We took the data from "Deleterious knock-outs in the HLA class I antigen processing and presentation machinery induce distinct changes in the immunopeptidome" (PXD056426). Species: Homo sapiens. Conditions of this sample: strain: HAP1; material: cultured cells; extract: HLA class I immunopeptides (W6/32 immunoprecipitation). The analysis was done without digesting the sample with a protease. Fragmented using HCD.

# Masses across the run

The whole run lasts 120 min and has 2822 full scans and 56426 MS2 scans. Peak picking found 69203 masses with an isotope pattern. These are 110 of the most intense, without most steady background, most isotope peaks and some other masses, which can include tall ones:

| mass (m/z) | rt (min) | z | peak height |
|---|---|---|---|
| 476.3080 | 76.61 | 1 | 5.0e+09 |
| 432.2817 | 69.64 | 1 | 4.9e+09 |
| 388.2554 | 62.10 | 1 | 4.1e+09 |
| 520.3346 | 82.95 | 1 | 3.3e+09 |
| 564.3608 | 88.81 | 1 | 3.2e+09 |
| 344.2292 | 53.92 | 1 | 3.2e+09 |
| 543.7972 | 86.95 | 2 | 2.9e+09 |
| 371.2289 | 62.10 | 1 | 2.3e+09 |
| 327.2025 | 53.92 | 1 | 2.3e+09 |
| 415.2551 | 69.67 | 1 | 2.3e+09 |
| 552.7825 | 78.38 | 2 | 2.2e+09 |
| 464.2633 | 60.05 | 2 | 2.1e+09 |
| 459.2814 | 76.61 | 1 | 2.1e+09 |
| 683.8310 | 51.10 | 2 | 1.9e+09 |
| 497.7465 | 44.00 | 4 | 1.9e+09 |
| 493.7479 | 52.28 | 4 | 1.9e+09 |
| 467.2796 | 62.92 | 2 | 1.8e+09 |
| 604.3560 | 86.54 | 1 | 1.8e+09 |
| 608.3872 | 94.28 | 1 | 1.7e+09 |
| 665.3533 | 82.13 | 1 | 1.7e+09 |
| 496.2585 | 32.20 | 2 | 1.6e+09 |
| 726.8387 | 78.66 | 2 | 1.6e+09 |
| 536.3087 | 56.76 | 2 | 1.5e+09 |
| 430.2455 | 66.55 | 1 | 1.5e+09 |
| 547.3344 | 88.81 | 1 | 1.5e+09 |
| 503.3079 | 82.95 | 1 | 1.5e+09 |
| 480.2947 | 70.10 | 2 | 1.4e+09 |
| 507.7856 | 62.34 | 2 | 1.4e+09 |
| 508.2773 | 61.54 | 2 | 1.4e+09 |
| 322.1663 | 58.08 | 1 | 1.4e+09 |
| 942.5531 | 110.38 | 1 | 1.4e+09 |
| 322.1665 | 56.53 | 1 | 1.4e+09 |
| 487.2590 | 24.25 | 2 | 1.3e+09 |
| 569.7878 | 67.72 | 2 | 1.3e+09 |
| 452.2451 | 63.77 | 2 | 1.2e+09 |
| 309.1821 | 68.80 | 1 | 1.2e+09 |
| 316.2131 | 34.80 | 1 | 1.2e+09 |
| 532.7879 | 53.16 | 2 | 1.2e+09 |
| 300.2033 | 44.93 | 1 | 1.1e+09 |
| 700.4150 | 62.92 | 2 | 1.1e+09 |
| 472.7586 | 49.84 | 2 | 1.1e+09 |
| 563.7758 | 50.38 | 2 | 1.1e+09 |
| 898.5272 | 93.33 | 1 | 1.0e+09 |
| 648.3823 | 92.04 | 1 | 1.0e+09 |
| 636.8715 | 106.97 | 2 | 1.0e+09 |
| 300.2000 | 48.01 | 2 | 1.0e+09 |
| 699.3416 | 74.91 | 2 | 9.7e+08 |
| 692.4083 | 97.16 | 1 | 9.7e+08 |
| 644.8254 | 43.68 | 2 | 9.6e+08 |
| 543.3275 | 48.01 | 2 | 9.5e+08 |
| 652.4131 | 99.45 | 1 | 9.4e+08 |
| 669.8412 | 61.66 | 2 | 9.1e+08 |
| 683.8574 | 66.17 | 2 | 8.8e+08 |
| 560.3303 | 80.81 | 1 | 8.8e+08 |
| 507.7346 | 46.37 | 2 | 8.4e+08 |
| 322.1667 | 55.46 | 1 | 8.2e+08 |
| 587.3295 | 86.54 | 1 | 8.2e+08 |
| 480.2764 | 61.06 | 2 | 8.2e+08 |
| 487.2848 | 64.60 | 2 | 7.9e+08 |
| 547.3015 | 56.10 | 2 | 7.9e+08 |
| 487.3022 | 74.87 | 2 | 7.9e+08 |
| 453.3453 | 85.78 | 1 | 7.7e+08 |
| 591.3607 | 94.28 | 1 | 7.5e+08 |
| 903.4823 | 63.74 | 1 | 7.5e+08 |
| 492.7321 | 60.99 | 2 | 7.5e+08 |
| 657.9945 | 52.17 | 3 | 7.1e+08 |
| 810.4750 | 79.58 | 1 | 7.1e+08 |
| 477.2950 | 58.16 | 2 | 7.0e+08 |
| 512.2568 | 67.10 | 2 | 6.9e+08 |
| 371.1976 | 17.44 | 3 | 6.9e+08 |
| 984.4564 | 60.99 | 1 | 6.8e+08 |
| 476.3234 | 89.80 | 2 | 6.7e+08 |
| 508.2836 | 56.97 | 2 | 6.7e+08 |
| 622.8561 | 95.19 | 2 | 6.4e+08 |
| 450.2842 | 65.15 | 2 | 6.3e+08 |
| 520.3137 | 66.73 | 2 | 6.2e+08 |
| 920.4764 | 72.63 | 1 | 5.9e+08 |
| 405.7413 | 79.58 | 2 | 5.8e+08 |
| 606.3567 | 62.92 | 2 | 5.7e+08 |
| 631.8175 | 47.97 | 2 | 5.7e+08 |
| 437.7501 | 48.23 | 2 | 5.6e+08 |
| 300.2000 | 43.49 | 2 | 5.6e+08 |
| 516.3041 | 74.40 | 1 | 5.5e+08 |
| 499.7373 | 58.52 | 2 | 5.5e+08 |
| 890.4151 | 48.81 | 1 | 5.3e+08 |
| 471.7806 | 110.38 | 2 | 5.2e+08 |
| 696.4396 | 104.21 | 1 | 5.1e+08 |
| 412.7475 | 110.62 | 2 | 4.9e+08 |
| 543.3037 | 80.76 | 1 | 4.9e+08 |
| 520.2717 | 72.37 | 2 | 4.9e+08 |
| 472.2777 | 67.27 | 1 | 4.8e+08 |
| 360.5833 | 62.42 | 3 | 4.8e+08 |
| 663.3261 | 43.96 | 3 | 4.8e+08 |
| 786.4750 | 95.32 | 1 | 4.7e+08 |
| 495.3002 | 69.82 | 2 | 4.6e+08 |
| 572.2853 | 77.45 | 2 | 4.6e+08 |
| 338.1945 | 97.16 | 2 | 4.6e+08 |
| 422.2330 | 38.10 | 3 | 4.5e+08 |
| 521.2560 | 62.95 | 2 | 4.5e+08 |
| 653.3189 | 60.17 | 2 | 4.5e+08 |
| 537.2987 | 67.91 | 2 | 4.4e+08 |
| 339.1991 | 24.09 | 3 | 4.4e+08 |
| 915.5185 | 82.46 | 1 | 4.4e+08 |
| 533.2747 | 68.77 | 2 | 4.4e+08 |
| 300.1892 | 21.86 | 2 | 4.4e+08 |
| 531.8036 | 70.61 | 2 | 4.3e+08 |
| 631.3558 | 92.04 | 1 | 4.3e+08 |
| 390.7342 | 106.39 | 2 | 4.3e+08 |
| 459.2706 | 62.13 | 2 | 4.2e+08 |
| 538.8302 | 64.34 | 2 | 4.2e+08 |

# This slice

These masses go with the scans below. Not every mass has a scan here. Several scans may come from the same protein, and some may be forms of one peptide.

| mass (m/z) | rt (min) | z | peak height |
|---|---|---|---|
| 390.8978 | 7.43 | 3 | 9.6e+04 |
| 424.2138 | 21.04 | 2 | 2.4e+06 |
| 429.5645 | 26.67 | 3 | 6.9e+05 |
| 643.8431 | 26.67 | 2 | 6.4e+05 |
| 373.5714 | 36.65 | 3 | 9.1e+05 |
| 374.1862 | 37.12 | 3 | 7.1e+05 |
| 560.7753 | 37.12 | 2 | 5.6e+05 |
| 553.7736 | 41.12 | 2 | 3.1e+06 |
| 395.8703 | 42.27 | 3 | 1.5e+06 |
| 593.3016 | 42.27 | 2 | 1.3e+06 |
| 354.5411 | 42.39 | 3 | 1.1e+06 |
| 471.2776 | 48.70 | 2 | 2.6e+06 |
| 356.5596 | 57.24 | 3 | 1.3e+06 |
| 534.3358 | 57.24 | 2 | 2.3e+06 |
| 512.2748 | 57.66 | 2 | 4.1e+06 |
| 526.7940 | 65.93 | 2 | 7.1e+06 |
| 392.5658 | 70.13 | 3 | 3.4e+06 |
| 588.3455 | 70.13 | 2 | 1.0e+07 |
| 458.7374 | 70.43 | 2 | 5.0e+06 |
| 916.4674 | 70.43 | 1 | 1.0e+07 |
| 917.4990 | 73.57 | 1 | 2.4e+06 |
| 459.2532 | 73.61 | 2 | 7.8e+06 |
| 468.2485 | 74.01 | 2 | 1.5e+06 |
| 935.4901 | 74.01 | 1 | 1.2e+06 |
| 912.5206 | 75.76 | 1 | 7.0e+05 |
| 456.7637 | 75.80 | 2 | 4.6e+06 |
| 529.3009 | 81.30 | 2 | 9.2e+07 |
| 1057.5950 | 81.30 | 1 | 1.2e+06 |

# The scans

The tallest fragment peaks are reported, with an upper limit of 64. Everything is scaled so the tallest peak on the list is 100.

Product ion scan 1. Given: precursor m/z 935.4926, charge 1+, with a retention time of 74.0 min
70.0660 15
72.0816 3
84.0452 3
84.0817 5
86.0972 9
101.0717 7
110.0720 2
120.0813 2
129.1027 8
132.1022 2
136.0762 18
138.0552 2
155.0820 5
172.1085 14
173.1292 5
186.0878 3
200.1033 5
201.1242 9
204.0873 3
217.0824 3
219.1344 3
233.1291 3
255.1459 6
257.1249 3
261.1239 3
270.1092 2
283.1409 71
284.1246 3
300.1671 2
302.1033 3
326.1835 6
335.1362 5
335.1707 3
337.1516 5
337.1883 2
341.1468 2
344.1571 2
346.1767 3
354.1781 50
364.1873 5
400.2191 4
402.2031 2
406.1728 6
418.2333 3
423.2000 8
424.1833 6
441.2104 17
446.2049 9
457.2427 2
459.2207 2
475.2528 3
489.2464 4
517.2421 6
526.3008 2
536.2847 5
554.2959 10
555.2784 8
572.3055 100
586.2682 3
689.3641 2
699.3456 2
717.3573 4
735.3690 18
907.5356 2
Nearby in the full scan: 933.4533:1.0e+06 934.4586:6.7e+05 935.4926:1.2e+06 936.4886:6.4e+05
Best match: SIYPGQASL (prob. 0.99)
Identified fragments:
| m/z | ion |
|---|---|
| 572.3055 | y_6 |
| 283.1409 | internal-PGQ |
| 354.1781 | internal-PGQA |
| 136.0762 | Imm-Y |
| 735.3690 | y_7 |
| 441.2104 | internal-PGQAS |
| 70.0660 | Imm-P |
| 172.1085 | internal-QA-CO |
| 554.2959 | y_6-H2O |
| 201.1242 | b_2 |
| 446.2049 | internal-YPGQ |
| 86.0972 | Imm-L/I |
| 555.2784 | y_6-NH3 |
| 101.0717 | Imm-Q |
| 200.1033 | internal-QA |
| 155.0820 | internal-PG |
| 173.1292 | a_2 |
| 364.1873 | b_3 |
| 717.3573 | b_7 |
| 400.2191 | y_4-H2O |
| 418.2333 | y_4 |
| 186.0878 | internal-GQ |
| 257.1249 | internal-GQA |
| 261.1239 | internal-YP |
| 219.1344 | y_2 |
| 475.2528 | y_5 |
| 84.0452 | Imm-Q-NH3 |
| 233.1291 | internal-YP-CO |
| 689.3641 | a_7 |
| 344.1571 | internal-GQAS |
| 457.2427 | y_5-H2O |
| 132.1022 | y_1 |
| 699.3456 | b_7-H2O |

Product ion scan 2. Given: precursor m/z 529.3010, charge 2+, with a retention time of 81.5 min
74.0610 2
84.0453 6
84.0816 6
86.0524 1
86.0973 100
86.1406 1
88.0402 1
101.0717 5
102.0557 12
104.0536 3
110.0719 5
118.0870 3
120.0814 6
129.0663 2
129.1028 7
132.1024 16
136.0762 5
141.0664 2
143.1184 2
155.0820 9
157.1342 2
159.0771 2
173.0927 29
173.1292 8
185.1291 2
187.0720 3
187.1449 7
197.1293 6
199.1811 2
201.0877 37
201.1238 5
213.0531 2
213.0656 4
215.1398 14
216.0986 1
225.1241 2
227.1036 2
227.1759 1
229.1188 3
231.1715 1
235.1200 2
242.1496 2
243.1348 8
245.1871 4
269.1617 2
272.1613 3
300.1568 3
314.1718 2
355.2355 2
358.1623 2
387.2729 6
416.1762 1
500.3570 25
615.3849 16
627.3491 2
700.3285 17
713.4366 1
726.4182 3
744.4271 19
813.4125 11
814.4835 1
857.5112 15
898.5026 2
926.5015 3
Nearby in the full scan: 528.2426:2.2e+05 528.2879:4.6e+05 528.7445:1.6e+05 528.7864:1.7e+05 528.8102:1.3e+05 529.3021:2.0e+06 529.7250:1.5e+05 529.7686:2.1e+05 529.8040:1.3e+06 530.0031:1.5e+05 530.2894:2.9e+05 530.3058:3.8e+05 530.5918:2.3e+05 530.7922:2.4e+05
Best match: AEIEDIRVL (prob. 0.99)
Identified fragments:
| m/z | ion |
|---|---|
| 86.0973 | Imm-L/I |
| 201.0877 | b_2 |
| 173.0927 | a_2 |
| 500.3570 | y_4 |
| 744.4271 | y_6 |
| 615.3849 | y_5 |
| 132.1024 | y_1 |
| 857.5112 | y_7 |
| 215.1398 | internal-EI-CO |
| 102.0557 | Imm-E |
| 243.1348 | internal-EI |
| 84.0453 | Imm-E-H2O |
| 387.2729 | y_3 |
| 201.1238 | internal-DI-CO |
| 726.4182 | y_6-H2O |
| 926.5015 | b_8 |
| 229.1188 | internal-DI |
| 314.1718 | b_3 |
| 898.5026 | a_8 |
| 225.1241 | internal-EI-H2O |
| 358.1623 | internal-IED |
| 88.0402 | Imm-D |
| 231.1715 | y_2 |

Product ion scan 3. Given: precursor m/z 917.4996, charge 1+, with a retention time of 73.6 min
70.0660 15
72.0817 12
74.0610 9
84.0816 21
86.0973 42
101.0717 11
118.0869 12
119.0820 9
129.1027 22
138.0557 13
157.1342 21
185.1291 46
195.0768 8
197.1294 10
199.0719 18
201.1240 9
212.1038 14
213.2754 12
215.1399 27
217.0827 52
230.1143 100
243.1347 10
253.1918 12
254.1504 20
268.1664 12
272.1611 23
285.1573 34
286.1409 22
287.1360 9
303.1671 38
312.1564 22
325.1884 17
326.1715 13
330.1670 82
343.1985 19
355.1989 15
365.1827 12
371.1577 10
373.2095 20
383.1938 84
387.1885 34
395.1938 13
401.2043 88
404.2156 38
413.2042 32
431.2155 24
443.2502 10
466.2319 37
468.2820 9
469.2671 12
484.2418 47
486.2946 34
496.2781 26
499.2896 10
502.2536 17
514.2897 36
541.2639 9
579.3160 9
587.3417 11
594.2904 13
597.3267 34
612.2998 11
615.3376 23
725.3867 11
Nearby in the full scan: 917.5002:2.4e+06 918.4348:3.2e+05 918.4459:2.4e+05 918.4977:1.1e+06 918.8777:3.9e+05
Best match: ALSELTQGV (prob. 0.99)
Identified fragments:
| m/z | ion |
|---|---|
| 401.2043 | b_4 |
| 383.1938 | b_4-H2O |
| 330.1670 | internal-LSE |
| 185.1291 | b_2 |
| 86.0973 | Imm-L/I |
| 303.1671 | y_3 |
| 404.2156 | y_4 |
| 514.2897 | b_5 |
| 285.1573 | y_3-H2O |
| 387.1885 | y_4-NH3 |
| 486.2946 | a_5 |
| 597.3267 | b_6-H2O |
| 496.2781 | b_5-H2O |
| 431.2155 | internal-SELT |
| 272.1611 | b_3 |
| 615.3376 | b_6 |
| 312.1564 | internal-LSE-H2O |
| 157.1342 | a_2 |
| 373.2095 | a_4 |
| 343.1985 | internal-LTQ |
| 325.1884 | internal-LTQ-H2O |
| 118.0869 | y_1 |
| 72.0817 | Imm-V |
| 587.3417 | a_6 |
| 101.0717 | Imm-Q |
| 725.3867 | b_7-H2O |
| 443.2502 | internal-LSEL |
| 499.2896 | y_5-H2O |
| 74.0610 | Imm-T |
| 287.1360 | internal-TQG |

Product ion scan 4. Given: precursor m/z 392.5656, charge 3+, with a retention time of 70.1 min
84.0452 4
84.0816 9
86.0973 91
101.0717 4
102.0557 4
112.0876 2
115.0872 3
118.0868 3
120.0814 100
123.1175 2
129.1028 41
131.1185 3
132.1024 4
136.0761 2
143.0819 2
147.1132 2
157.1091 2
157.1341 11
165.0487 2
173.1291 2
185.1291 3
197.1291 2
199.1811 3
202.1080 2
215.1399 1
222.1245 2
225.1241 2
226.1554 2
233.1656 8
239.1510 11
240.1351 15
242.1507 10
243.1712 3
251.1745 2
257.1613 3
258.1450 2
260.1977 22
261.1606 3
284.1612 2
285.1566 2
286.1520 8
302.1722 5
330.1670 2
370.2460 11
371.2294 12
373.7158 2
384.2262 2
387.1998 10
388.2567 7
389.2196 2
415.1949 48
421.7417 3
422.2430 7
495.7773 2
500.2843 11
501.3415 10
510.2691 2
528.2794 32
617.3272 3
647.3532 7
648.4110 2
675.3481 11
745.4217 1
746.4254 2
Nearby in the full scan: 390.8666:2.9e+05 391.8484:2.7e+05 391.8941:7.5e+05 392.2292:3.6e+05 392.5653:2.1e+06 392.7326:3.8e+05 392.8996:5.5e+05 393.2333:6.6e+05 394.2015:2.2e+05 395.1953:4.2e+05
Best match: REELFIQKL (prob. 0.99)
Identified fragments:
| m/z | ion |
|---|---|
| 120.0814 | Imm-F |
| 86.0973 | Imm-L/I |
| 415.1949 | b_3 |
| 528.2794 | b_4 |
| 260.1977 | y_2 |
| 371.2294 | y_3-NH3 |
| 675.3481 | b_5 |
| 500.2843 | a_4 |
| 370.2460 | y_3-H2O |
| 387.1998 | a_3 |
| 501.3415 | y_4 |
| 242.1507 | internal-IQ |
| 84.0816 | Imm-K-NH3 |
| 233.1656 | internal-LF-CO |
| 286.1520 | b_2 |
| 647.3532 | a_5 |
| 388.2567 | y_3 |
| 84.0452 | Imm-E-H2O |
| 101.0717 | Imm-Q |
| 102.0557 | Imm-E |
| 132.1024 | y_1 |
| 243.1712 | y_2-NH3 |
| 261.1606 | internal-LF |
| 257.1613 | internal-QK |
| 251.1745 | y_4²⁺ |
| 648.4110 | y_5 |
| 510.2691 | b_4-H2O |
| 112.0876 | Imm-R-NH3 |
| 389.2196 | internal-FIQ |

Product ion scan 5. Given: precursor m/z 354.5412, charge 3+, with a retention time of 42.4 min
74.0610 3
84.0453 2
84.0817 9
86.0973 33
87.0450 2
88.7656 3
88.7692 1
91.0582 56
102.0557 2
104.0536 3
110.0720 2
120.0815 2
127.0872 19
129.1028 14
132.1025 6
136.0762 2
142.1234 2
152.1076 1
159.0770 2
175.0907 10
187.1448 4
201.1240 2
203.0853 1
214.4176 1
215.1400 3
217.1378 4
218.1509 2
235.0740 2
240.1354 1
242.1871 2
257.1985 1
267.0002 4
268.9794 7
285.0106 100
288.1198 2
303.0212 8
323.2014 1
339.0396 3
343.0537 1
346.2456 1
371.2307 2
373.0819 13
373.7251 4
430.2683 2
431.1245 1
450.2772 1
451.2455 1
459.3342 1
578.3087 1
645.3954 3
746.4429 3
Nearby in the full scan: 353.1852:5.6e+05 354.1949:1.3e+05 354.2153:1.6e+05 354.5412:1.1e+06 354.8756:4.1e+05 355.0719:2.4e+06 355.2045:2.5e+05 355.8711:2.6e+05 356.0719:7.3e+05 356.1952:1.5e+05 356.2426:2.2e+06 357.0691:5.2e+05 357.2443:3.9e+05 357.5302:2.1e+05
Best match: AMLTGELKKA (prob. 0.99)
Identified fragments:
| m/z | ion |
|---|---|
| 86.0973 | Imm-L/I |
| 175.0907 | a_2 |
| 84.0817 | Imm-K-NH3 |
| 373.7251 | y_7²⁺ |
| 74.0610 | Imm-T |
| 645.3954 | y_6 |
| 746.4429 | y_7 |
| 104.0536 | Imm-M |
| 84.0453 | Imm-E-H2O |
| 102.0557 | Imm-E |
| 201.1240 | y_2-NH3 |
| 430.2683 | y_8²⁺ |
| 218.1509 | y_2 |
| 346.2456 | y_3 |
| 203.0853 | b_2 |
| 323.2014 | y_6²⁺ |
| 459.3342 | y_4 |

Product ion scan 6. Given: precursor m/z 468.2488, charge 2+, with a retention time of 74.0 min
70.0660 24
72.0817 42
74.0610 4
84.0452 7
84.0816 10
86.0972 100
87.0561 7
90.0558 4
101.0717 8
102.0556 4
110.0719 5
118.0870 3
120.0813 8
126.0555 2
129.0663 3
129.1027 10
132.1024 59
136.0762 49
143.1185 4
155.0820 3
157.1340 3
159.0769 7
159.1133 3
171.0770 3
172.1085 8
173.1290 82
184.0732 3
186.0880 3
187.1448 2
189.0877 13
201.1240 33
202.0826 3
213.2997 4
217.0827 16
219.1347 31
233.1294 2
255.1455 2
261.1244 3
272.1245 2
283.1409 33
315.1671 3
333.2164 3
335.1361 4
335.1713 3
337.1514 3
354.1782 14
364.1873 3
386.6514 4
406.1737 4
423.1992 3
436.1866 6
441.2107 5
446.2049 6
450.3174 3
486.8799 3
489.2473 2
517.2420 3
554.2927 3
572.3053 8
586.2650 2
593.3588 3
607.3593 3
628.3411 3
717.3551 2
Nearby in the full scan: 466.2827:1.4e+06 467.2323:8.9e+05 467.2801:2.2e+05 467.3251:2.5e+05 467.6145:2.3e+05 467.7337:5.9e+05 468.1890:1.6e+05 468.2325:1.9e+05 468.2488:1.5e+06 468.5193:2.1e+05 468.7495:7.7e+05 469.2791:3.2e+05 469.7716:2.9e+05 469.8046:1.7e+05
The same neutral mass as scan 1, at another charge and at about the same time. Shared peaks include that scan's b_2, b_3, b_7, y_1, y_2 and y_6.
Best match: SIYPGQASL (prob. 0.60); PGAQVTYSL (prob. 0.05)
Identified fragments, assuming the first:
| m/z | ion |
|---|---|
| 86.0972 | Imm-L/I |
| 173.1290 | a_2 |
| 132.1024 | y_1 |
| 136.0762 | Imm-Y |
| 201.1240 | b_2 |
| 283.1409 | internal-PGQ |
| 219.1347 | y_2 |
| 70.0660 | Imm-P |
| 354.1782 | internal-PGQA |
| 572.3053 | y_6 |
| 101.0717 | Imm-Q |
| 84.0452 | Imm-Q-NH3 |
| 159.0769 | internal-AS |
| 446.2049 | internal-YPGQ |
| 441.2107 | internal-PGQAS |
| 155.0820 | internal-PG |
| 554.2927 | y_6-H2O |
| 186.0880 | internal-GQ |
| 364.1873 | b_3 |
| 261.1244 | internal-YP |
| 233.1294 | internal-YP-CO |
| 717.3551 | b_7 |

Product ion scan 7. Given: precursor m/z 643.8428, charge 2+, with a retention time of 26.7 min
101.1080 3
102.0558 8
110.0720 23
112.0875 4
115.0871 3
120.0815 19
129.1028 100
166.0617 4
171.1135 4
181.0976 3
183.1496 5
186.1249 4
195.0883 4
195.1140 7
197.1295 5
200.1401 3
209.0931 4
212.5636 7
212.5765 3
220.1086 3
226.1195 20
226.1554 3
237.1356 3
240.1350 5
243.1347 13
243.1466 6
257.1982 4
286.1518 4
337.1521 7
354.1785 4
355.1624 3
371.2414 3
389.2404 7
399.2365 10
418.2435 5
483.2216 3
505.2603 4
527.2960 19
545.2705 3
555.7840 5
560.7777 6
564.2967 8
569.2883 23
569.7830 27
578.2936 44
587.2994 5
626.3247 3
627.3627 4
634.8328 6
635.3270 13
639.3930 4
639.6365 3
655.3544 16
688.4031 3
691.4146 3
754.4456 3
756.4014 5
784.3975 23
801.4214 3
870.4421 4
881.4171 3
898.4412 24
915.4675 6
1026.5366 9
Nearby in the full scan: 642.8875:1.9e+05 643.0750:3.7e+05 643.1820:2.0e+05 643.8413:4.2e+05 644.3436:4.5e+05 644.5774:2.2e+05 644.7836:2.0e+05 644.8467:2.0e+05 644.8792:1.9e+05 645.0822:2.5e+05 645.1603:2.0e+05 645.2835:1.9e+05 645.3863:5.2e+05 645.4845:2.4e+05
Best match: RELQQENKEL (prob. 0.99)
Identified fragments:
| m/z | ion |
|---|---|
| 578.2936 | b_9²⁺ |
| 569.7830 | b_9-NH3²⁺ |
| 898.4412 | b_7 |
| 569.2883 | b_9-H2O²⁺ |
| 784.3975 | b_6 |
| 527.2960 | b_4 |
| 655.3544 | b_5 |
| 635.3270 | precursor-NH3²⁺ |
| 243.1347 | y_2-H2O |
| 399.2365 | b_3 |
| 1026.5366 | b_8 |
| 102.0558 | Imm-E |
| 389.2404 | y_3 |
| 243.1466 | internal-NK |
| 634.8328 | precursor-H2O²⁺ |
| 756.4014 | a_6 |
| 505.2603 | b_8-NH3²⁺ |
| 627.3627 | a_5 |
| 870.4421 | y_7-H2O |
| 286.1518 | b_2 |
| 112.0875 | Imm-R-NH3 |
| 881.4171 | b_7-NH3 |
| 371.2414 | a_3 |
| 101.1080 | Imm-K |

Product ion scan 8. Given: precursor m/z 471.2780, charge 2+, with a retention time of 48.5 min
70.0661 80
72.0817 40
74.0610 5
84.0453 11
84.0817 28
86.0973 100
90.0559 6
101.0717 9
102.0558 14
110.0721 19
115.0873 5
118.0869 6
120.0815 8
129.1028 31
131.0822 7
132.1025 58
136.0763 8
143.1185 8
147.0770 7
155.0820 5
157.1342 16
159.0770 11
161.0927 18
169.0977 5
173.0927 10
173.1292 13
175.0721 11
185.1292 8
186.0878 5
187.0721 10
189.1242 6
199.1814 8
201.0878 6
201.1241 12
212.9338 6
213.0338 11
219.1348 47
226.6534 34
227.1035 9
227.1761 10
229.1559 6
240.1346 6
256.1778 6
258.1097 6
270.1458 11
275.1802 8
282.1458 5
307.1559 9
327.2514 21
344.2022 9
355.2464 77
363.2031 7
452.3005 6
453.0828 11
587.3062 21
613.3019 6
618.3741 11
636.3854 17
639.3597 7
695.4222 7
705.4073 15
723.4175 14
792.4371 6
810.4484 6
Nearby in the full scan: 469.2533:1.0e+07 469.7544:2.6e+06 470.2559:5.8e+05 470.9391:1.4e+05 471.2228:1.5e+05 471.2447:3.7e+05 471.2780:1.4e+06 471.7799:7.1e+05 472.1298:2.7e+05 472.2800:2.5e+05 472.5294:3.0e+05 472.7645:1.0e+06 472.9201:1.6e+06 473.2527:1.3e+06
Best match: RVVPPSSSL (prob. 0.99)
Identified fragments:
| m/z | ion |
|---|---|
| 86.0973 | Imm-L/I |
| 70.0661 | Imm-P |
| 355.2464 | b_3 |
| 132.1025 | y_1 |
| 219.1348 | y_2 |
| 72.0817 | Imm-V |
| 226.6534 | b_4²⁺ |
| 327.2514 | a_3 |
| 587.3062 | y_6 |
| 636.3854 | b_6 |
| 705.4073 | b_7-H2O |
| 723.4175 | b_7 |
| 201.1241 | y_2-H2O |
| 618.3741 | b_6-H2O |
| 175.0721 | internal-SS |
| 275.1802 | b_5²⁺ |
| 695.4222 | a_7 |
| 147.0770 | internal-SS-CO |
| 792.4371 | b_8-H2O |
| 452.3005 | b_4 |
| 810.4484 | b_8 |
| 256.1778 | b_2 |
| 282.1458 | internal-PPS |

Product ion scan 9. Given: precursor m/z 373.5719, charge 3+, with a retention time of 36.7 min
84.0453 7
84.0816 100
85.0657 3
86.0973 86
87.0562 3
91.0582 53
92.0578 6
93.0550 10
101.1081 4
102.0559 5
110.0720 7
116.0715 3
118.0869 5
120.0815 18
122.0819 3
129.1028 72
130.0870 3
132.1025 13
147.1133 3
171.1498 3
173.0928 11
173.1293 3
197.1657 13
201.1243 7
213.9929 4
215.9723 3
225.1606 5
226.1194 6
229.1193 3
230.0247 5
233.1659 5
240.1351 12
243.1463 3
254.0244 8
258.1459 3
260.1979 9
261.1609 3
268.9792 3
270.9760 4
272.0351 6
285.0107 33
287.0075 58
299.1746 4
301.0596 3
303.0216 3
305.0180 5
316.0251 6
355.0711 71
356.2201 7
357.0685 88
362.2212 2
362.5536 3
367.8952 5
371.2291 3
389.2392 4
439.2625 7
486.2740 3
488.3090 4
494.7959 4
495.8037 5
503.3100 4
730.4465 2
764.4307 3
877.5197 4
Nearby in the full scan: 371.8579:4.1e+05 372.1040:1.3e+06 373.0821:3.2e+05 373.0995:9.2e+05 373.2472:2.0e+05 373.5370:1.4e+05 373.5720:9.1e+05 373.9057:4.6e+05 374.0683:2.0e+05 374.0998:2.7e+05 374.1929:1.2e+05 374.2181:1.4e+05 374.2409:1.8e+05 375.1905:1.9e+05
Best match: KIFNKVEKI (prob. 0.99)
Identified fragments:
| m/z | ion |
|---|---|
| 84.0816 | Imm-K-NH3 |
| 86.0973 | Imm-L/I |
| 120.0815 | Imm-F |
| 132.1025 | y_1 |
| 260.1979 | y_2 |
| 84.0453 | Imm-E-H2O |
| 439.2625 | y_7²⁺ |
| 367.8952 | precursor-NH3³⁺ |
| 102.0559 | Imm-E |
| 225.1606 | b_2-NH3 |
| 495.8037 | y_8²⁺ |
| 488.3090 | y_4 |
| 101.1081 | a_1 |
| 389.2392 | y_3 |
| 877.5197 | y_7 |
| 371.2291 | y_3-H2O |
| 486.2740 | b_4-NH3 |
| 87.0562 | Imm-N |
| 243.1463 | b_4-H2O²⁺ |

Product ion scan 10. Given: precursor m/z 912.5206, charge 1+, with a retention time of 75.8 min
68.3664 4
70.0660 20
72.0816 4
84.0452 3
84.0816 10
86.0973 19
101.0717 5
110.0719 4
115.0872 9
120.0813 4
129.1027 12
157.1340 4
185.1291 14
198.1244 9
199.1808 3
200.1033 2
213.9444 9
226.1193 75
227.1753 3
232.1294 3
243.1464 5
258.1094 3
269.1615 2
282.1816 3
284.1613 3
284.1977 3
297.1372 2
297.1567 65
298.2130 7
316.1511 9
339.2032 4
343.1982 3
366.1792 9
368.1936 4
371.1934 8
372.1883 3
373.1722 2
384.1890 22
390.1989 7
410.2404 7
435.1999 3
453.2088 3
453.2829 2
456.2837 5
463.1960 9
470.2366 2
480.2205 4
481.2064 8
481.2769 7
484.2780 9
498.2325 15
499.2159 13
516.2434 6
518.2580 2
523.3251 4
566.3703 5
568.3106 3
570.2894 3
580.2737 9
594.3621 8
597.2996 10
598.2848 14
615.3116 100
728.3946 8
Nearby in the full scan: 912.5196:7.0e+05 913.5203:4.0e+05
Best match: ALLPQASNV (prob. 0.99)
Identified fragments:
| m/z | ion |
|---|---|
| 615.3116 | y_6 |
| 297.1567 | internal-PQA |
| 384.1890 | internal-PQAS |
| 70.0660 | Imm-P |
| 86.0973 | Imm-L/I |
| 498.2325 | internal-PQASN |
| 598.2848 | y_6-NH3 |
| 185.1291 | b_2 |
| 597.2996 | y_6-H2O |
| 728.3946 | y_7 |
| 594.3621 | b_6 |
| 410.2404 | internal-LPQA |
| 298.2130 | b_3 |
| 390.1989 | y_4 |
| 101.0717 | Imm-Q |
| 566.3703 | a_6 |
| 523.3251 | b_5 |
| 72.0816 | Imm-V |
| 339.2032 | internal-LPQ |
| 157.1340 | a_2 |
| 232.1294 | y_2 |
| 84.0452 | Imm-Q-NH3 |
| 372.1883 | y_4-H2O |
| 373.1722 | y_4-NH3 |
| 518.2580 | y_5 |

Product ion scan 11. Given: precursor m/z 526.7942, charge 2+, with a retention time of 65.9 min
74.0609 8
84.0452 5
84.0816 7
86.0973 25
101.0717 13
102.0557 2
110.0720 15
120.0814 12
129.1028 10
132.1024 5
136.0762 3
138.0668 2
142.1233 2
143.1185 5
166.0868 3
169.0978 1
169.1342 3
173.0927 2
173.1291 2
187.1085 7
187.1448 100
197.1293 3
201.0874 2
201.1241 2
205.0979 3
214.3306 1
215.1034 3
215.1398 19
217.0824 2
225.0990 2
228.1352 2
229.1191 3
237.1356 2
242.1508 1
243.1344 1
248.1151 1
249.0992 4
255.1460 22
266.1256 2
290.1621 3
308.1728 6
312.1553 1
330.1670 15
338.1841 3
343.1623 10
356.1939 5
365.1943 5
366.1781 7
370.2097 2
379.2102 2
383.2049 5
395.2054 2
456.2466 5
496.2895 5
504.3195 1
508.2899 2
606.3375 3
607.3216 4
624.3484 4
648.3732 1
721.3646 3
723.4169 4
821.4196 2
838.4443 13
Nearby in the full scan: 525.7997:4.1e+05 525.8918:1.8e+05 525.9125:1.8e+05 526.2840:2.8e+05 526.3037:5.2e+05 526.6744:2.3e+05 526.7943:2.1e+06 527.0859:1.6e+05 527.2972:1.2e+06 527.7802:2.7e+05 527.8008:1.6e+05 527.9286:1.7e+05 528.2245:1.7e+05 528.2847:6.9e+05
Best match: TLDVQIQHV (prob. 0.99)
Identified fragments:
| m/z | ion |
|---|---|
| 187.1448 | a_2 |
| 86.0973 | Imm-L/I |
| 255.1460 | y_2 |
| 215.1398 | b_2 |
| 110.0720 | Imm-H |
| 330.1670 | b_3 |
| 838.4443 | y_7 |
| 101.0717 | Imm-Q |
| 343.1623 | internal-DVQ |
| 74.0609 | a_1 |
| 366.1781 | y_3-NH3 |
| 187.1085 | internal-DV-CO |
| 496.2895 | y_4 |
| 383.2049 | y_3 |
| 84.0452 | Imm-Q-NH3 |
| 365.1943 | y_3-H2O |
| 456.2466 | internal-LDVQ |
| 607.3216 | y_5-NH3 |
| 723.4169 | y_6 |
| 624.3484 | y_5 |
| 215.1034 | internal-DV |
| 229.1191 | internal-LD |
| 197.1293 | b_2-H2O |
| 228.1352 | internal-VQ |
| 201.1241 | internal-LD-CO |
| 821.4196 | y_7-NH3 |
| 379.2102 | internal-IQH |
| 266.1256 | internal-QH |
| 237.1356 | y_2-H2O |
| 370.2097 | internal-QIQ |
| 312.1553 | b_3-H2O |
| 242.1508 | internal-QI |

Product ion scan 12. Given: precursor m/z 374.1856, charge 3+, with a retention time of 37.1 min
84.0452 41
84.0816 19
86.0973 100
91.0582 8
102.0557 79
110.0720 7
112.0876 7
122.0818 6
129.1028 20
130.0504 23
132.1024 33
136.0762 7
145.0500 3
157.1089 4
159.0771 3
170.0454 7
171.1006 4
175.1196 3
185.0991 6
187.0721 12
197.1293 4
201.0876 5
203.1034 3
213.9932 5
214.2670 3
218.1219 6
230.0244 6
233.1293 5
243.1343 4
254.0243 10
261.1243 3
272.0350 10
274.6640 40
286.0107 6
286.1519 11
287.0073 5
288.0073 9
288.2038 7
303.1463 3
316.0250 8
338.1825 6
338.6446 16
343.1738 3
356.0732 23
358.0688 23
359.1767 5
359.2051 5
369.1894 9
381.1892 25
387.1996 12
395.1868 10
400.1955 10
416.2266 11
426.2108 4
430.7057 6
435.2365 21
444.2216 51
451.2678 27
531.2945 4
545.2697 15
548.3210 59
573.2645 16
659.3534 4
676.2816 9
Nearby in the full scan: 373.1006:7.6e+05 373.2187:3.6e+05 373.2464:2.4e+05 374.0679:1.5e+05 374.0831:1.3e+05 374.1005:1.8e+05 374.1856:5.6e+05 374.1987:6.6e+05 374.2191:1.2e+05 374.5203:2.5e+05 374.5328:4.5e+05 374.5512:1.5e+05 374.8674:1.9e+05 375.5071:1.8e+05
Best match: TEHHNGIAEL (prob. 0.90)
Identified fragments:
| m/z | ion |
|---|---|
| 86.0973 | Imm-L/I |
| 102.0557 | Imm-E |
| 84.0452 | Imm-E-H2O |
| 132.1024 | y_1 |
| 338.6446 | b_6²⁺ |
| 395.1868 | b_7²⁺ |
| 676.2816 | b_6 |
| 110.0720 | Imm-H |
| 430.7057 | b_8²⁺ |
| 243.1343 | y_2-H2O |
| 203.1034 | a_2 |

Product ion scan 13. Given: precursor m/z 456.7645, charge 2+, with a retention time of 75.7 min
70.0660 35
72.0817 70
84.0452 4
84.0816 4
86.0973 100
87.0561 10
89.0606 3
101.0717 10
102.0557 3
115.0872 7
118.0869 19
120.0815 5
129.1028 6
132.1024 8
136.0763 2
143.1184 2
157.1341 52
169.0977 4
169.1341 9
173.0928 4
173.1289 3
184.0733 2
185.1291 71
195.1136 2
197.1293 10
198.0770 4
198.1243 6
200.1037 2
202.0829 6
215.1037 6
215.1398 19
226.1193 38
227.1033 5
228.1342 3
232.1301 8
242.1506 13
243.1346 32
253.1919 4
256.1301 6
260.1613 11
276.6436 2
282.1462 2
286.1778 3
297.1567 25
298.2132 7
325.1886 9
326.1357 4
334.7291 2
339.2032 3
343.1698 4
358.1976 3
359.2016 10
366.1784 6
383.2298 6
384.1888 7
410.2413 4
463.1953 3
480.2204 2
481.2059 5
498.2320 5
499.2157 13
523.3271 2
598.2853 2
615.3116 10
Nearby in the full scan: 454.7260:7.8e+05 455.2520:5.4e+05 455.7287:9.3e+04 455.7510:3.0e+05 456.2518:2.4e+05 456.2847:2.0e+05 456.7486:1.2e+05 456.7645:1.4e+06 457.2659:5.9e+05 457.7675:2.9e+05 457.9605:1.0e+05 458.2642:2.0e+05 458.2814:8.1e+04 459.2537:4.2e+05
Same neutral mass as scan 10, in a different charge state and at about the same time. The peaks in common include scan 10's b_2, b_3, b_5, y_2 and y_6.
Best match: ALLPQASNV (prob. 0.99)
Identified fragments:
| m/z | ion |
|---|---|
| 86.0973 | Imm-L/I |
| 185.1291 | b_2 |
| 72.0817 | Imm-V |
| 157.1341 | a_2 |
| 226.1193 | internal-PQ |
| 70.0660 | Imm-P |
| 297.1567 | internal-PQA |
| 118.0869 | y_1 |
| 615.3116 | y_6 |
| 101.0717 | Imm-Q |
| 87.0561 | Imm-N |
| 232.1301 | y_2 |
| 384.1888 | internal-PQAS |
| 298.2132 | b_3 |
| 215.1037 | y_2-NH3 |
| 198.1243 | internal-PQ-CO |
| 202.0829 | internal-SN |
| 498.2320 | internal-PQASN |
| 410.2413 | internal-LPQA |
| 84.0452 | Imm-Q-NH3 |
| 339.2032 | internal-LPQ |
| 598.2853 | y_6-NH3 |
| 184.0733 | internal-SN-H2O |
| 523.3271 | b_5 |
| 200.1037 | internal-QA |

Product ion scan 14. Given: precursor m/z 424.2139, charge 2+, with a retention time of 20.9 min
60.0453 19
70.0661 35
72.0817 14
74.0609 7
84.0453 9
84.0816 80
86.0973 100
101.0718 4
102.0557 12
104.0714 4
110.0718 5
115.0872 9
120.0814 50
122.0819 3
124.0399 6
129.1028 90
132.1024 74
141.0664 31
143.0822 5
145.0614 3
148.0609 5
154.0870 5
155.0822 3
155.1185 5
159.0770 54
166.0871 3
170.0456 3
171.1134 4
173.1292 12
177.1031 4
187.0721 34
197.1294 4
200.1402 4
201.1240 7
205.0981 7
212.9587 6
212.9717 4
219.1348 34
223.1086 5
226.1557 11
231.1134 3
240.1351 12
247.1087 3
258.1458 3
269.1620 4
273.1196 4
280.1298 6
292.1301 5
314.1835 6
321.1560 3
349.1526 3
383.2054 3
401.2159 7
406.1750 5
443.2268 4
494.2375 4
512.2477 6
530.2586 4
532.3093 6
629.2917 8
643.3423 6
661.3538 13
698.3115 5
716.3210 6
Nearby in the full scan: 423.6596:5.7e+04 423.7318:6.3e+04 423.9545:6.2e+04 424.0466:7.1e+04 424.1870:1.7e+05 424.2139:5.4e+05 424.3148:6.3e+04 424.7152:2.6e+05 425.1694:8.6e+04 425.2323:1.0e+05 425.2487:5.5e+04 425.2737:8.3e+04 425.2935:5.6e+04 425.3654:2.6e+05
Best match: GEEKGGASL (prob. 0.95)
Identified fragments:
| m/z | ion |
|---|---|
| 86.0973 | Imm-L/I |
| 84.0816 | Imm-K-NH3 |
| 132.1024 | y_1 |
| 159.0770 | a_2 |
| 219.1348 | y_2 |
| 187.0721 | b_2 |
| 60.0453 | Imm-S |
| 661.3538 | y_7 |
| 102.0557 | Imm-E |
| 84.0453 | Imm-E-H2O |
| 629.2917 | b_7 |
| 201.1240 | y_2-H2O |
| 532.3093 | y_6 |
| 643.3423 | y_7-H2O |
| 716.3210 | b_8 |
| 314.1835 | internal-KGGA |
| 698.3115 | b_8-H2O |
| 273.1196 | internal-GGAS |
| 258.1458 | y_6-NH3²⁺ |

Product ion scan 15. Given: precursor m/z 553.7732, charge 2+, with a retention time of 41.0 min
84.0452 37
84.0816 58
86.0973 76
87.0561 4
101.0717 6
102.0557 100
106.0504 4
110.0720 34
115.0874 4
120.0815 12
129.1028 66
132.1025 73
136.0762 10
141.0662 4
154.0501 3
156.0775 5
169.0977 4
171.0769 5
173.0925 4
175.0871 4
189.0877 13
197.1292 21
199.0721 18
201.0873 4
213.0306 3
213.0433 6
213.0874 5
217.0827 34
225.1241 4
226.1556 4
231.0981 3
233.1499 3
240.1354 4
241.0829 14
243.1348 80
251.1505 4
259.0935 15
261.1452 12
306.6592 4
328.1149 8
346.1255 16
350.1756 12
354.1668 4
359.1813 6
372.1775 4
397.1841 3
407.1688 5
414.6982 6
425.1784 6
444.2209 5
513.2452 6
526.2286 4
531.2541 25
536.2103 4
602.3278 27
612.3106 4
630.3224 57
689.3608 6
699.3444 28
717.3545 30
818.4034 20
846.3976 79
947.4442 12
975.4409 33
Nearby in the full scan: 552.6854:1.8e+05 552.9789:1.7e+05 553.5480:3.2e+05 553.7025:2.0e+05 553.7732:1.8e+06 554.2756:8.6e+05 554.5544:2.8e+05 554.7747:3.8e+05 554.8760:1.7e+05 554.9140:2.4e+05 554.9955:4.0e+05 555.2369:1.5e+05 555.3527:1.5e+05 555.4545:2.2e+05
Best match: REASSVSEEL (prob. 0.99)
Identified fragments:
| m/z | ion |
|---|---|
| 102.0557 | Imm-E |
| 243.1348 | y_2-H2O |
| 846.3976 | b_8 |
| 86.0973 | Imm-L/I |
| 132.1025 | y_1 |
| 630.3224 | b_6 |
| 84.0452 | Imm-E-H2O |
| 217.0827 | internal-SE |
| 975.4409 | b_9 |
| 717.3545 | b_7 |
| 699.3444 | b_7-H2O |
| 602.3278 | a_6 |
| 531.2541 | b_5 |
| 818.4034 | a_8 |
| 199.0721 | internal-SE-H2O |
| 346.1255 | internal-SEE |
| 259.0935 | internal-EE |
| 241.0829 | internal-EE-H2O |
| 189.0877 | internal-SE-CO |
| 261.1452 | y_2 |
| 350.1756 | b_7-H2O²⁺ |
| 947.4442 | a_9 |
| 328.1149 | internal-SEE-H2O |
| 689.3608 | a_7 |
| 513.2452 | b_5-H2O |
| 414.6982 | b_8-H2O²⁺ |
| 359.1813 | b_7²⁺ |
| 444.2209 | b_4 |
| 201.0873 | internal-EA |
| 372.1775 | y_3-H2O |
| 173.0925 | internal-EA-CO |
| 612.3106 | b_6-H2O |
| 306.6592 | b_6-H2O²⁺ |
| 231.0981 | internal-EE-CO |

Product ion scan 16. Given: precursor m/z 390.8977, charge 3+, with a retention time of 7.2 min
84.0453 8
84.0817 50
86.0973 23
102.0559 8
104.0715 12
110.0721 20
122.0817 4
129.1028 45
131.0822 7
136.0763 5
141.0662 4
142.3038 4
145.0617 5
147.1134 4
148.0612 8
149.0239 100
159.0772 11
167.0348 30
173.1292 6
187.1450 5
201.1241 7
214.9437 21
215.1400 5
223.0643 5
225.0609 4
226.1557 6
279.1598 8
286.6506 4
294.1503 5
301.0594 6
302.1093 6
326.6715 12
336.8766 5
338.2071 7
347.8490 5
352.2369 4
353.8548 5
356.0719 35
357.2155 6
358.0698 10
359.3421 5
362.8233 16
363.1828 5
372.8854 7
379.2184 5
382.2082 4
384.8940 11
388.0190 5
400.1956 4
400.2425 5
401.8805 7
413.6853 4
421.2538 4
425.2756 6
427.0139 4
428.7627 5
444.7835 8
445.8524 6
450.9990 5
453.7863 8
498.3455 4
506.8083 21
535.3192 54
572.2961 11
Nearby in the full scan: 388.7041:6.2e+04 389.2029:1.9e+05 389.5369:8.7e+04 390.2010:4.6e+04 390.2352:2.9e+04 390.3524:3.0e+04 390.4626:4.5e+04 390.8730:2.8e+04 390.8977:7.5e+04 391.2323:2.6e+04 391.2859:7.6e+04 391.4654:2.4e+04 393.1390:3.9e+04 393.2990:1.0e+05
Best match: unassigned

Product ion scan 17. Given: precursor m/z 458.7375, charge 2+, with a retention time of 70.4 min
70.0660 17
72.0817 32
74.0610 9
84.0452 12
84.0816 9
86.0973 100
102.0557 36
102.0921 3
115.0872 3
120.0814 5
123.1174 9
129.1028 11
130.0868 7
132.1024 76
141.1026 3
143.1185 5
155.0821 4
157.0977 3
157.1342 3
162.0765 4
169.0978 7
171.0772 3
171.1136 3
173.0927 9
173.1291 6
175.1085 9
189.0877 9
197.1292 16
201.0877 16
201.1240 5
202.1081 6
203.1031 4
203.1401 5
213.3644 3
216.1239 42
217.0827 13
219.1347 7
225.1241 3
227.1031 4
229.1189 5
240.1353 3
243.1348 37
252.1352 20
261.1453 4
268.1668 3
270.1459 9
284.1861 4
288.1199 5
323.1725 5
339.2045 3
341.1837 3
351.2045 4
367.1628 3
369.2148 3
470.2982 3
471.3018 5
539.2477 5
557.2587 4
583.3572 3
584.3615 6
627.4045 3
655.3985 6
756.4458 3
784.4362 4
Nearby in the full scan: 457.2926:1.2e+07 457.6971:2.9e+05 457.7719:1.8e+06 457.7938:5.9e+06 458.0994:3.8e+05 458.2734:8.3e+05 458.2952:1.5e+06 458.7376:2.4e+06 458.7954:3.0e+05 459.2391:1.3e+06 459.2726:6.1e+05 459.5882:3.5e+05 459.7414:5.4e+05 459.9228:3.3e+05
Best match: SEAPATVEL (prob. 0.99)
Identified fragments:
| m/z | ion |
|---|---|
| 86.0973 | Imm-L/I |
| 132.1024 | y_1 |
| 243.1348 | y_2-H2O |
| 102.0557 | Imm-E |
| 72.0817 | Imm-V |
| 252.1352 | internal-PAT-H2O |
| 70.0660 | Imm-P |
| 201.0877 | internal-EA |
| 217.0827 | b_2 |
| 84.0452 | Imm-E-H2O |
| 270.1459 | internal-PAT |
| 74.0610 | Imm-T |
| 189.0877 | a_2 |
| 173.0927 | internal-AT |
| 169.0978 | internal-AP |
| 173.1291 | internal-TV-CO |
| 201.1240 | internal-TV |
| 229.1189 | internal-VE |
| 288.1199 | b_3 |
| 539.2477 | b_6-H2O |
| 261.1453 | y_2 |
| 557.2587 | b_6 |
| 155.0821 | internal-AT-H2O |
| 141.1026 | internal-AP-CO |
| 367.1628 | b_4-H2O |
| 369.2148 | internal-PATV |
| 341.1837 | internal-APAT |
| 240.1353 | internal-APA |

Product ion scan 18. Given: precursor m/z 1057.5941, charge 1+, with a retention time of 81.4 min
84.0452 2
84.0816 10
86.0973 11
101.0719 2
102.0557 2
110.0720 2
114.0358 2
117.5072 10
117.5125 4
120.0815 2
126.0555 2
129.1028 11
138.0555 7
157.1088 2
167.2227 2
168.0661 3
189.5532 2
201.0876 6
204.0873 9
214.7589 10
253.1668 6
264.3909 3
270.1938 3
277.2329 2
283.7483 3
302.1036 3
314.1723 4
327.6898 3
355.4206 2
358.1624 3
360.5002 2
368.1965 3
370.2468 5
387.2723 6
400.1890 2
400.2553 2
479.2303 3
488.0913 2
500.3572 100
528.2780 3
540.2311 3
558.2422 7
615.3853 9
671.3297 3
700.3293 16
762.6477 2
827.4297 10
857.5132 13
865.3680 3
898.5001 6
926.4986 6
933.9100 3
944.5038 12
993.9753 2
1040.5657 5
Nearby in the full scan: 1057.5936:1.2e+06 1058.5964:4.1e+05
The same neutral mass as scan 2, at another charge and at about the same time. Shared peaks include scan 2's b_2, b_3, b_8, y_3, y_4, y_5 and y_7.
Best match: AEIEDIRVL (prob. 0.99)
Identified fragments:
| m/z | ion |
|---|---|
| 500.3572 | y_4 |
| 857.5132 | y_7 |
| 86.0973 | Imm-L/I |
| 827.4297 | b_7 |
| 615.3853 | y_5 |
| 558.2422 | b_5 |
| 201.0876 | b_2 |
| 926.4986 | b_8 |
| 387.2723 | y_3 |
| 898.5001 | a_8 |
| 1040.5657 | precursor-NH3 |
| 314.1723 | b_3 |
| 671.3297 | b_6 |
| 358.1624 | internal-IED |
| 270.1938 | internal-IR |
| 540.2311 | b_5-H2O |
| 84.0452 | Imm-E-H2O |
| 102.0557 | Imm-E |

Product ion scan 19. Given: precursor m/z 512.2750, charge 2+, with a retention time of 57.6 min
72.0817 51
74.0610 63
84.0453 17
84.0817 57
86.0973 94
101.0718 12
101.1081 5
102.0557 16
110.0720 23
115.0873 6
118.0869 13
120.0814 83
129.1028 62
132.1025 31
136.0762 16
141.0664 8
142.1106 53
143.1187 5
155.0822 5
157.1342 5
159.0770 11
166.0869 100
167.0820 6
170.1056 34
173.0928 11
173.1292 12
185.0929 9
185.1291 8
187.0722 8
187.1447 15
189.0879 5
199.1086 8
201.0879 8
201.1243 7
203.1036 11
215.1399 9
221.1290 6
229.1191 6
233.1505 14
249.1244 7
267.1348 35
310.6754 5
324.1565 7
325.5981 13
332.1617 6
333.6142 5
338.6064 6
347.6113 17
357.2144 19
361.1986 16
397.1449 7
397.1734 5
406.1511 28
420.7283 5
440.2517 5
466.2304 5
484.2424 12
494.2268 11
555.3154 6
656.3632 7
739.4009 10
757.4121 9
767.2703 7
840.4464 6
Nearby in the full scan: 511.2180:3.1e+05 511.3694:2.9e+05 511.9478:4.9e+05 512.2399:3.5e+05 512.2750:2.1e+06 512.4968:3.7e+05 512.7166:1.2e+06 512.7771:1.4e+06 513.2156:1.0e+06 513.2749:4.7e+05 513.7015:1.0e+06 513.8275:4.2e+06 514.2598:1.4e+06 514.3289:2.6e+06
Best match: KLDPTTTTF (prob. 0.99)
Identified fragments:
| m/z | ion |
|---|---|
| 166.0869 | y_1 |
| 86.0973 | Imm-L/I |
| 120.0814 | Imm-F |
| 74.0610 | Imm-T |
| 84.0817 | Imm-K-NH3 |
| 267.1348 | y_2 |
| 357.2144 | b_3 |
| 739.4009 | b_7-H2O |
| 757.4121 | b_7 |
| 249.1244 | y_2-H2O |
| 656.3632 | b_6 |
| 555.3154 | b_5 |
| 840.4464 | b_8-H2O |
| 101.1081 | a_1 |
| 420.7283 | b_8-H2O²⁺ |

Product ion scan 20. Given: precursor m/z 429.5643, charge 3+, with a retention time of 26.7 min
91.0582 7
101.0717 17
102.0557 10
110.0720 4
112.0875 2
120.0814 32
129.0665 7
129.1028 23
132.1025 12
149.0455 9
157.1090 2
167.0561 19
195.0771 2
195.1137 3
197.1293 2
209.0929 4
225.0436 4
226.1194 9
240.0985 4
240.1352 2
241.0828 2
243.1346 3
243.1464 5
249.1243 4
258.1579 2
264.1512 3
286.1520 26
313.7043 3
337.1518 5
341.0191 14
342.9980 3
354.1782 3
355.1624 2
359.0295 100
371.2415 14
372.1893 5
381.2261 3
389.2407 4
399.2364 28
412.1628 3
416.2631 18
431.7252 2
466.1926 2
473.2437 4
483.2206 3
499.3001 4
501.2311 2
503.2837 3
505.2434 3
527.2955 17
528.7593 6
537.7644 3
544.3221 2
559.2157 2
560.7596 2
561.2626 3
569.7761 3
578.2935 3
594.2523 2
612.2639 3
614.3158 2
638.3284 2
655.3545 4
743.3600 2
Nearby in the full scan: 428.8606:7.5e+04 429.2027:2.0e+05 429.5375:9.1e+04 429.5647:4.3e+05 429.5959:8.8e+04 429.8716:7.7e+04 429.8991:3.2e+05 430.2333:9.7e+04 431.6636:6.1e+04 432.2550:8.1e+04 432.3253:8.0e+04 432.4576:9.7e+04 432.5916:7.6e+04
The same neutral mass as scan 7, in a different charge state and at about the same time. Recurring here: scan 7's b_2, b_3, b_4, b_5, b_9²⁺ and y_3.
Best match: RELQQENKEL (prob. 0.99)
Identified fragments:
| m/z | ion |
|---|---|
| 399.2364 | b_3 |
| 286.1520 | b_2 |
| 527.2955 | b_4 |
| 101.0717 | Imm-Q |
| 371.2415 | a_3 |
| 132.1025 | y_1 |
| 102.0557 | Imm-E |
| 372.1893 | internal-ENK |
| 389.2407 | y_3 |
| 655.3545 | b_5 |
| 499.3001 | a_4 |
| 503.2837 | y_4 |
| 354.1782 | internal-ENK-H2O |
| 381.2261 | b_3-H2O |
| 243.1346 | y_2-H2O |
| 264.1512 | b_4²⁺ |
| 578.2935 | b_9²⁺ |
| 569.7761 | b_9-NH3²⁺ |
| 614.3158 | y_5-H2O |
| 258.1579 | a_2 |
| 501.2311 | internal-ENKE |
| 743.3600 | y_6-NH3 |
| 638.3284 | b_5-NH3 |
| 112.0875 | Imm-R-NH3 |

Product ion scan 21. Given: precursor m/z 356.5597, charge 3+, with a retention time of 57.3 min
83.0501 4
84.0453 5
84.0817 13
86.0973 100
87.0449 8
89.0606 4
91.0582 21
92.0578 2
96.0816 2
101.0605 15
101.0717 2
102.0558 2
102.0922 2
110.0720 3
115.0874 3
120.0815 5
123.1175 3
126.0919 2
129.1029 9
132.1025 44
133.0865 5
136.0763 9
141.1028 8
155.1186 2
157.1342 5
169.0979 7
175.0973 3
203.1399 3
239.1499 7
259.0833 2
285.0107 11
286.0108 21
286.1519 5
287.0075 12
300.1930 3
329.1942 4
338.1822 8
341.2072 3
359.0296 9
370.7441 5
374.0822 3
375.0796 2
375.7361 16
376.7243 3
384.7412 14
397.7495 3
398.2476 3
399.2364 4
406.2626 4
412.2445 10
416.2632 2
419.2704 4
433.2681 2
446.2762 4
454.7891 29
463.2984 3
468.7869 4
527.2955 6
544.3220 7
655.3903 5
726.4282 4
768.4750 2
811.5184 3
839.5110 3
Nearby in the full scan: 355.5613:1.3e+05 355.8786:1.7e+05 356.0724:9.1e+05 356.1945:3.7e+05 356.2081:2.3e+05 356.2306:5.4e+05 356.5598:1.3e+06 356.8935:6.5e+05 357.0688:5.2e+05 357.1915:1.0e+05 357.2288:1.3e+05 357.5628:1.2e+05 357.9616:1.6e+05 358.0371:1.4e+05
Best match: RELQKLPAL (prob. 0.99)
Identified fragments:
| m/z | ion |
|---|---|
| 86.0973 | Imm-L/I |
| 132.1025 | y_1 |
| 375.7361 | b_6-H2O²⁺ |
| 384.7412 | b_6²⁺ |
| 84.0817 | Imm-K-NH3 |
| 527.2955 | b_4 |
| 655.3903 | b_5 |
| 84.0453 | Imm-E-H2O |
| 286.1519 | b_2 |
| 468.7869 | b_8²⁺ |
| 399.2364 | b_3 |
| 300.1930 | y_3 |
| 203.1399 | y_2 |
| 768.4750 | b_6 |
| 433.2681 | b_7²⁺ |
| 102.0558 | Imm-E |
| 101.0717 | Imm-Q |

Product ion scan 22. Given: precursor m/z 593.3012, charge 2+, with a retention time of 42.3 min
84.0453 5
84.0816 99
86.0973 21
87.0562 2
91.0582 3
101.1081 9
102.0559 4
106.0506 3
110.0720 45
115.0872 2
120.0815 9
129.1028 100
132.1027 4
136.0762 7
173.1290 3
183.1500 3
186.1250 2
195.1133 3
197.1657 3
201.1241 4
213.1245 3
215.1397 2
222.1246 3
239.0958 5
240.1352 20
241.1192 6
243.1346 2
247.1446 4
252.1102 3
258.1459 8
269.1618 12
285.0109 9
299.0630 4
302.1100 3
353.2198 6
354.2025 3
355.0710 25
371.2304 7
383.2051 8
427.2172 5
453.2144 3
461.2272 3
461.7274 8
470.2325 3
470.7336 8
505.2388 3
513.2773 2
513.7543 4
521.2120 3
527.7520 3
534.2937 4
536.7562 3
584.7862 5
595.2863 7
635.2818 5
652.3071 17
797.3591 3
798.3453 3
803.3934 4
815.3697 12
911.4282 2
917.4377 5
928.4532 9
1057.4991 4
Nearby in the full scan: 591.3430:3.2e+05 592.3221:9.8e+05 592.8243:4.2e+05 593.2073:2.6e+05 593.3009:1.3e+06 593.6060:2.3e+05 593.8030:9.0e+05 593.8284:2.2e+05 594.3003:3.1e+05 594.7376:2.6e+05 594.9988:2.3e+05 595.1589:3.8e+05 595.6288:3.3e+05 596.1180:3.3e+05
Best match: KELYGPDNHL (prob. 0.99)
Identified fragments:
| m/z | ion |
|---|---|
| 84.0816 | Imm-K-NH3 |
| 110.0720 | Imm-H |
| 86.0973 | Imm-L/I |
| 240.1352 | b_2-H2O |
| 652.3071 | y_6 |
| 815.3697 | y_7 |
| 269.1618 | y_2 |
| 101.1081 | a_1 |
| 928.4532 | y_8 |
| 258.1459 | b_2 |
| 383.2051 | y_3 |
| 595.2863 | y_5 |
| 136.0762 | Imm-Y |
| 371.2304 | b_3 |
| 241.1192 | b_2-NH3 |
| 353.2198 | b_3-H2O |
| 917.4377 | b_8 |
| 84.0453 | Imm-E-H2O |
| 584.7862 | precursor-NH3²⁺ |
| 635.2818 | y_6-NH3 |
| 534.2937 | b_4 |
| 1057.4991 | y_9 |
| 102.0559 | Imm-E |
| 132.1027 | y_1 |
| 803.3934 | b_7 |
| 252.1102 | internal-NH |
| 798.3453 | y_7-NH3 |
| 797.3591 | y_7-H2O |
| 354.2025 | b_3-NH3 |
| 527.7520 | b_9²⁺ |
| 215.1397 | internal-EL-CO |
| 87.0562 | Imm-N |
| 911.4282 | y_8-NH3 |
| 243.1346 | internal-EL |

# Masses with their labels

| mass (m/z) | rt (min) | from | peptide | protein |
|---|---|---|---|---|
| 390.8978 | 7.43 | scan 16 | no label | - |
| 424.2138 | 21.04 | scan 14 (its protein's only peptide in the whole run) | GEEKGGASL | L1CAM (rests on one peptide) |
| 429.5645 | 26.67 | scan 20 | RELQQENKEL | FGFR1OP2 |
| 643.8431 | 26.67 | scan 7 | RELQQENKEL | FGFR1OP2 |
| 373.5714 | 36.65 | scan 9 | KIFNKVEKI | NSUN6 |
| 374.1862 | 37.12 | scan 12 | TEHHNGIAEL | PPP2R5D (or a close relative) |
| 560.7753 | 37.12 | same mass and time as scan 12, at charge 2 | TEHHNGIAEL | PPP2R5D (or a close relative) |
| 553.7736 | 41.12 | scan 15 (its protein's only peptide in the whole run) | REASSVSEEL | FTO (rests on one peptide) |
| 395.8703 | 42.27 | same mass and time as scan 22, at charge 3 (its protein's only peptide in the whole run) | KELYGPDNHL | SMARCD2 (rests on one peptide) |
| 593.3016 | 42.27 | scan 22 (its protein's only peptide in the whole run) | KELYGPDNHL | SMARCD2 (rests on one peptide) |
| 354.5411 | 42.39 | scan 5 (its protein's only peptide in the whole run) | AMLTGELKKA | WARS1 (rests on one peptide) |
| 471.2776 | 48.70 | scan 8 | RVVPPSSSL | E2F7 |
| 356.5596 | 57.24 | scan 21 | RELQKLPAL | PPP2R5D |
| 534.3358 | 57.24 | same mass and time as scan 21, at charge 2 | RELQKLPAL | PPP2R5D |
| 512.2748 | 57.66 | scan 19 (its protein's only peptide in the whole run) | KLDPTTTTF | NDRG4 (rests on one peptide) |
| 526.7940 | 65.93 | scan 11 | TLDVQIQHV | KIF20B |
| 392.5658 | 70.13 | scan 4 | REELFIQKL | PPP2R5D |
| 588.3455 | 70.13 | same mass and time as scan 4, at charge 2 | REELFIQKL | PPP2R5D |
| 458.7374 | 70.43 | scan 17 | SEAPATVEL | E2F7 |
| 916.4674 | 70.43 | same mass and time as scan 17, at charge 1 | SEAPATVEL | E2F7 |
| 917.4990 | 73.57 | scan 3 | ALSELTQGV | KIF20B |
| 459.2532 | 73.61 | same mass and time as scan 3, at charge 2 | ALSELTQGV | KIF20B |
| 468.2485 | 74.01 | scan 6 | SIYPGQASL (uncertain) | PTK2, if the peptide is right |
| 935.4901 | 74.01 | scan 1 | SIYPGQASL | PTK2 |
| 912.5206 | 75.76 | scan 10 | ALLPQASNV | SIK2 |
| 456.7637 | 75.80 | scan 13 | ALLPQASNV | SIK2 |
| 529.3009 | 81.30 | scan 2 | AEIEDIRVL | KIF20B |
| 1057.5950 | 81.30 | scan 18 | AEIEDIRVL | KIF20B |

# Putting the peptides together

- Scans 2, 3, 11 and 18: 3 peptides of Kinesin-like protein KIF20B (KIF20B, Q96Q89). These scans cover residues 872-880, 1134-1142 and 1148-1156 of its 1820 residues.
- Scans 4, 12 and 21: 3 peptides of Serine/threonine-protein phosphatase 2A 56 kDa regulatory subunit delta isoform (PPP2R5D, Q14738). These scans cover residues 98-106, 114-122 and 291-300 of its 602 residues. 1 of the peptides could also come from a close relative.
- Scans 8 and 17: 2 peptides of Transcription factor E2F7 (E2F7, Q96AV8). These scans cover residues 469-477 and 578-586 of its 911 residues.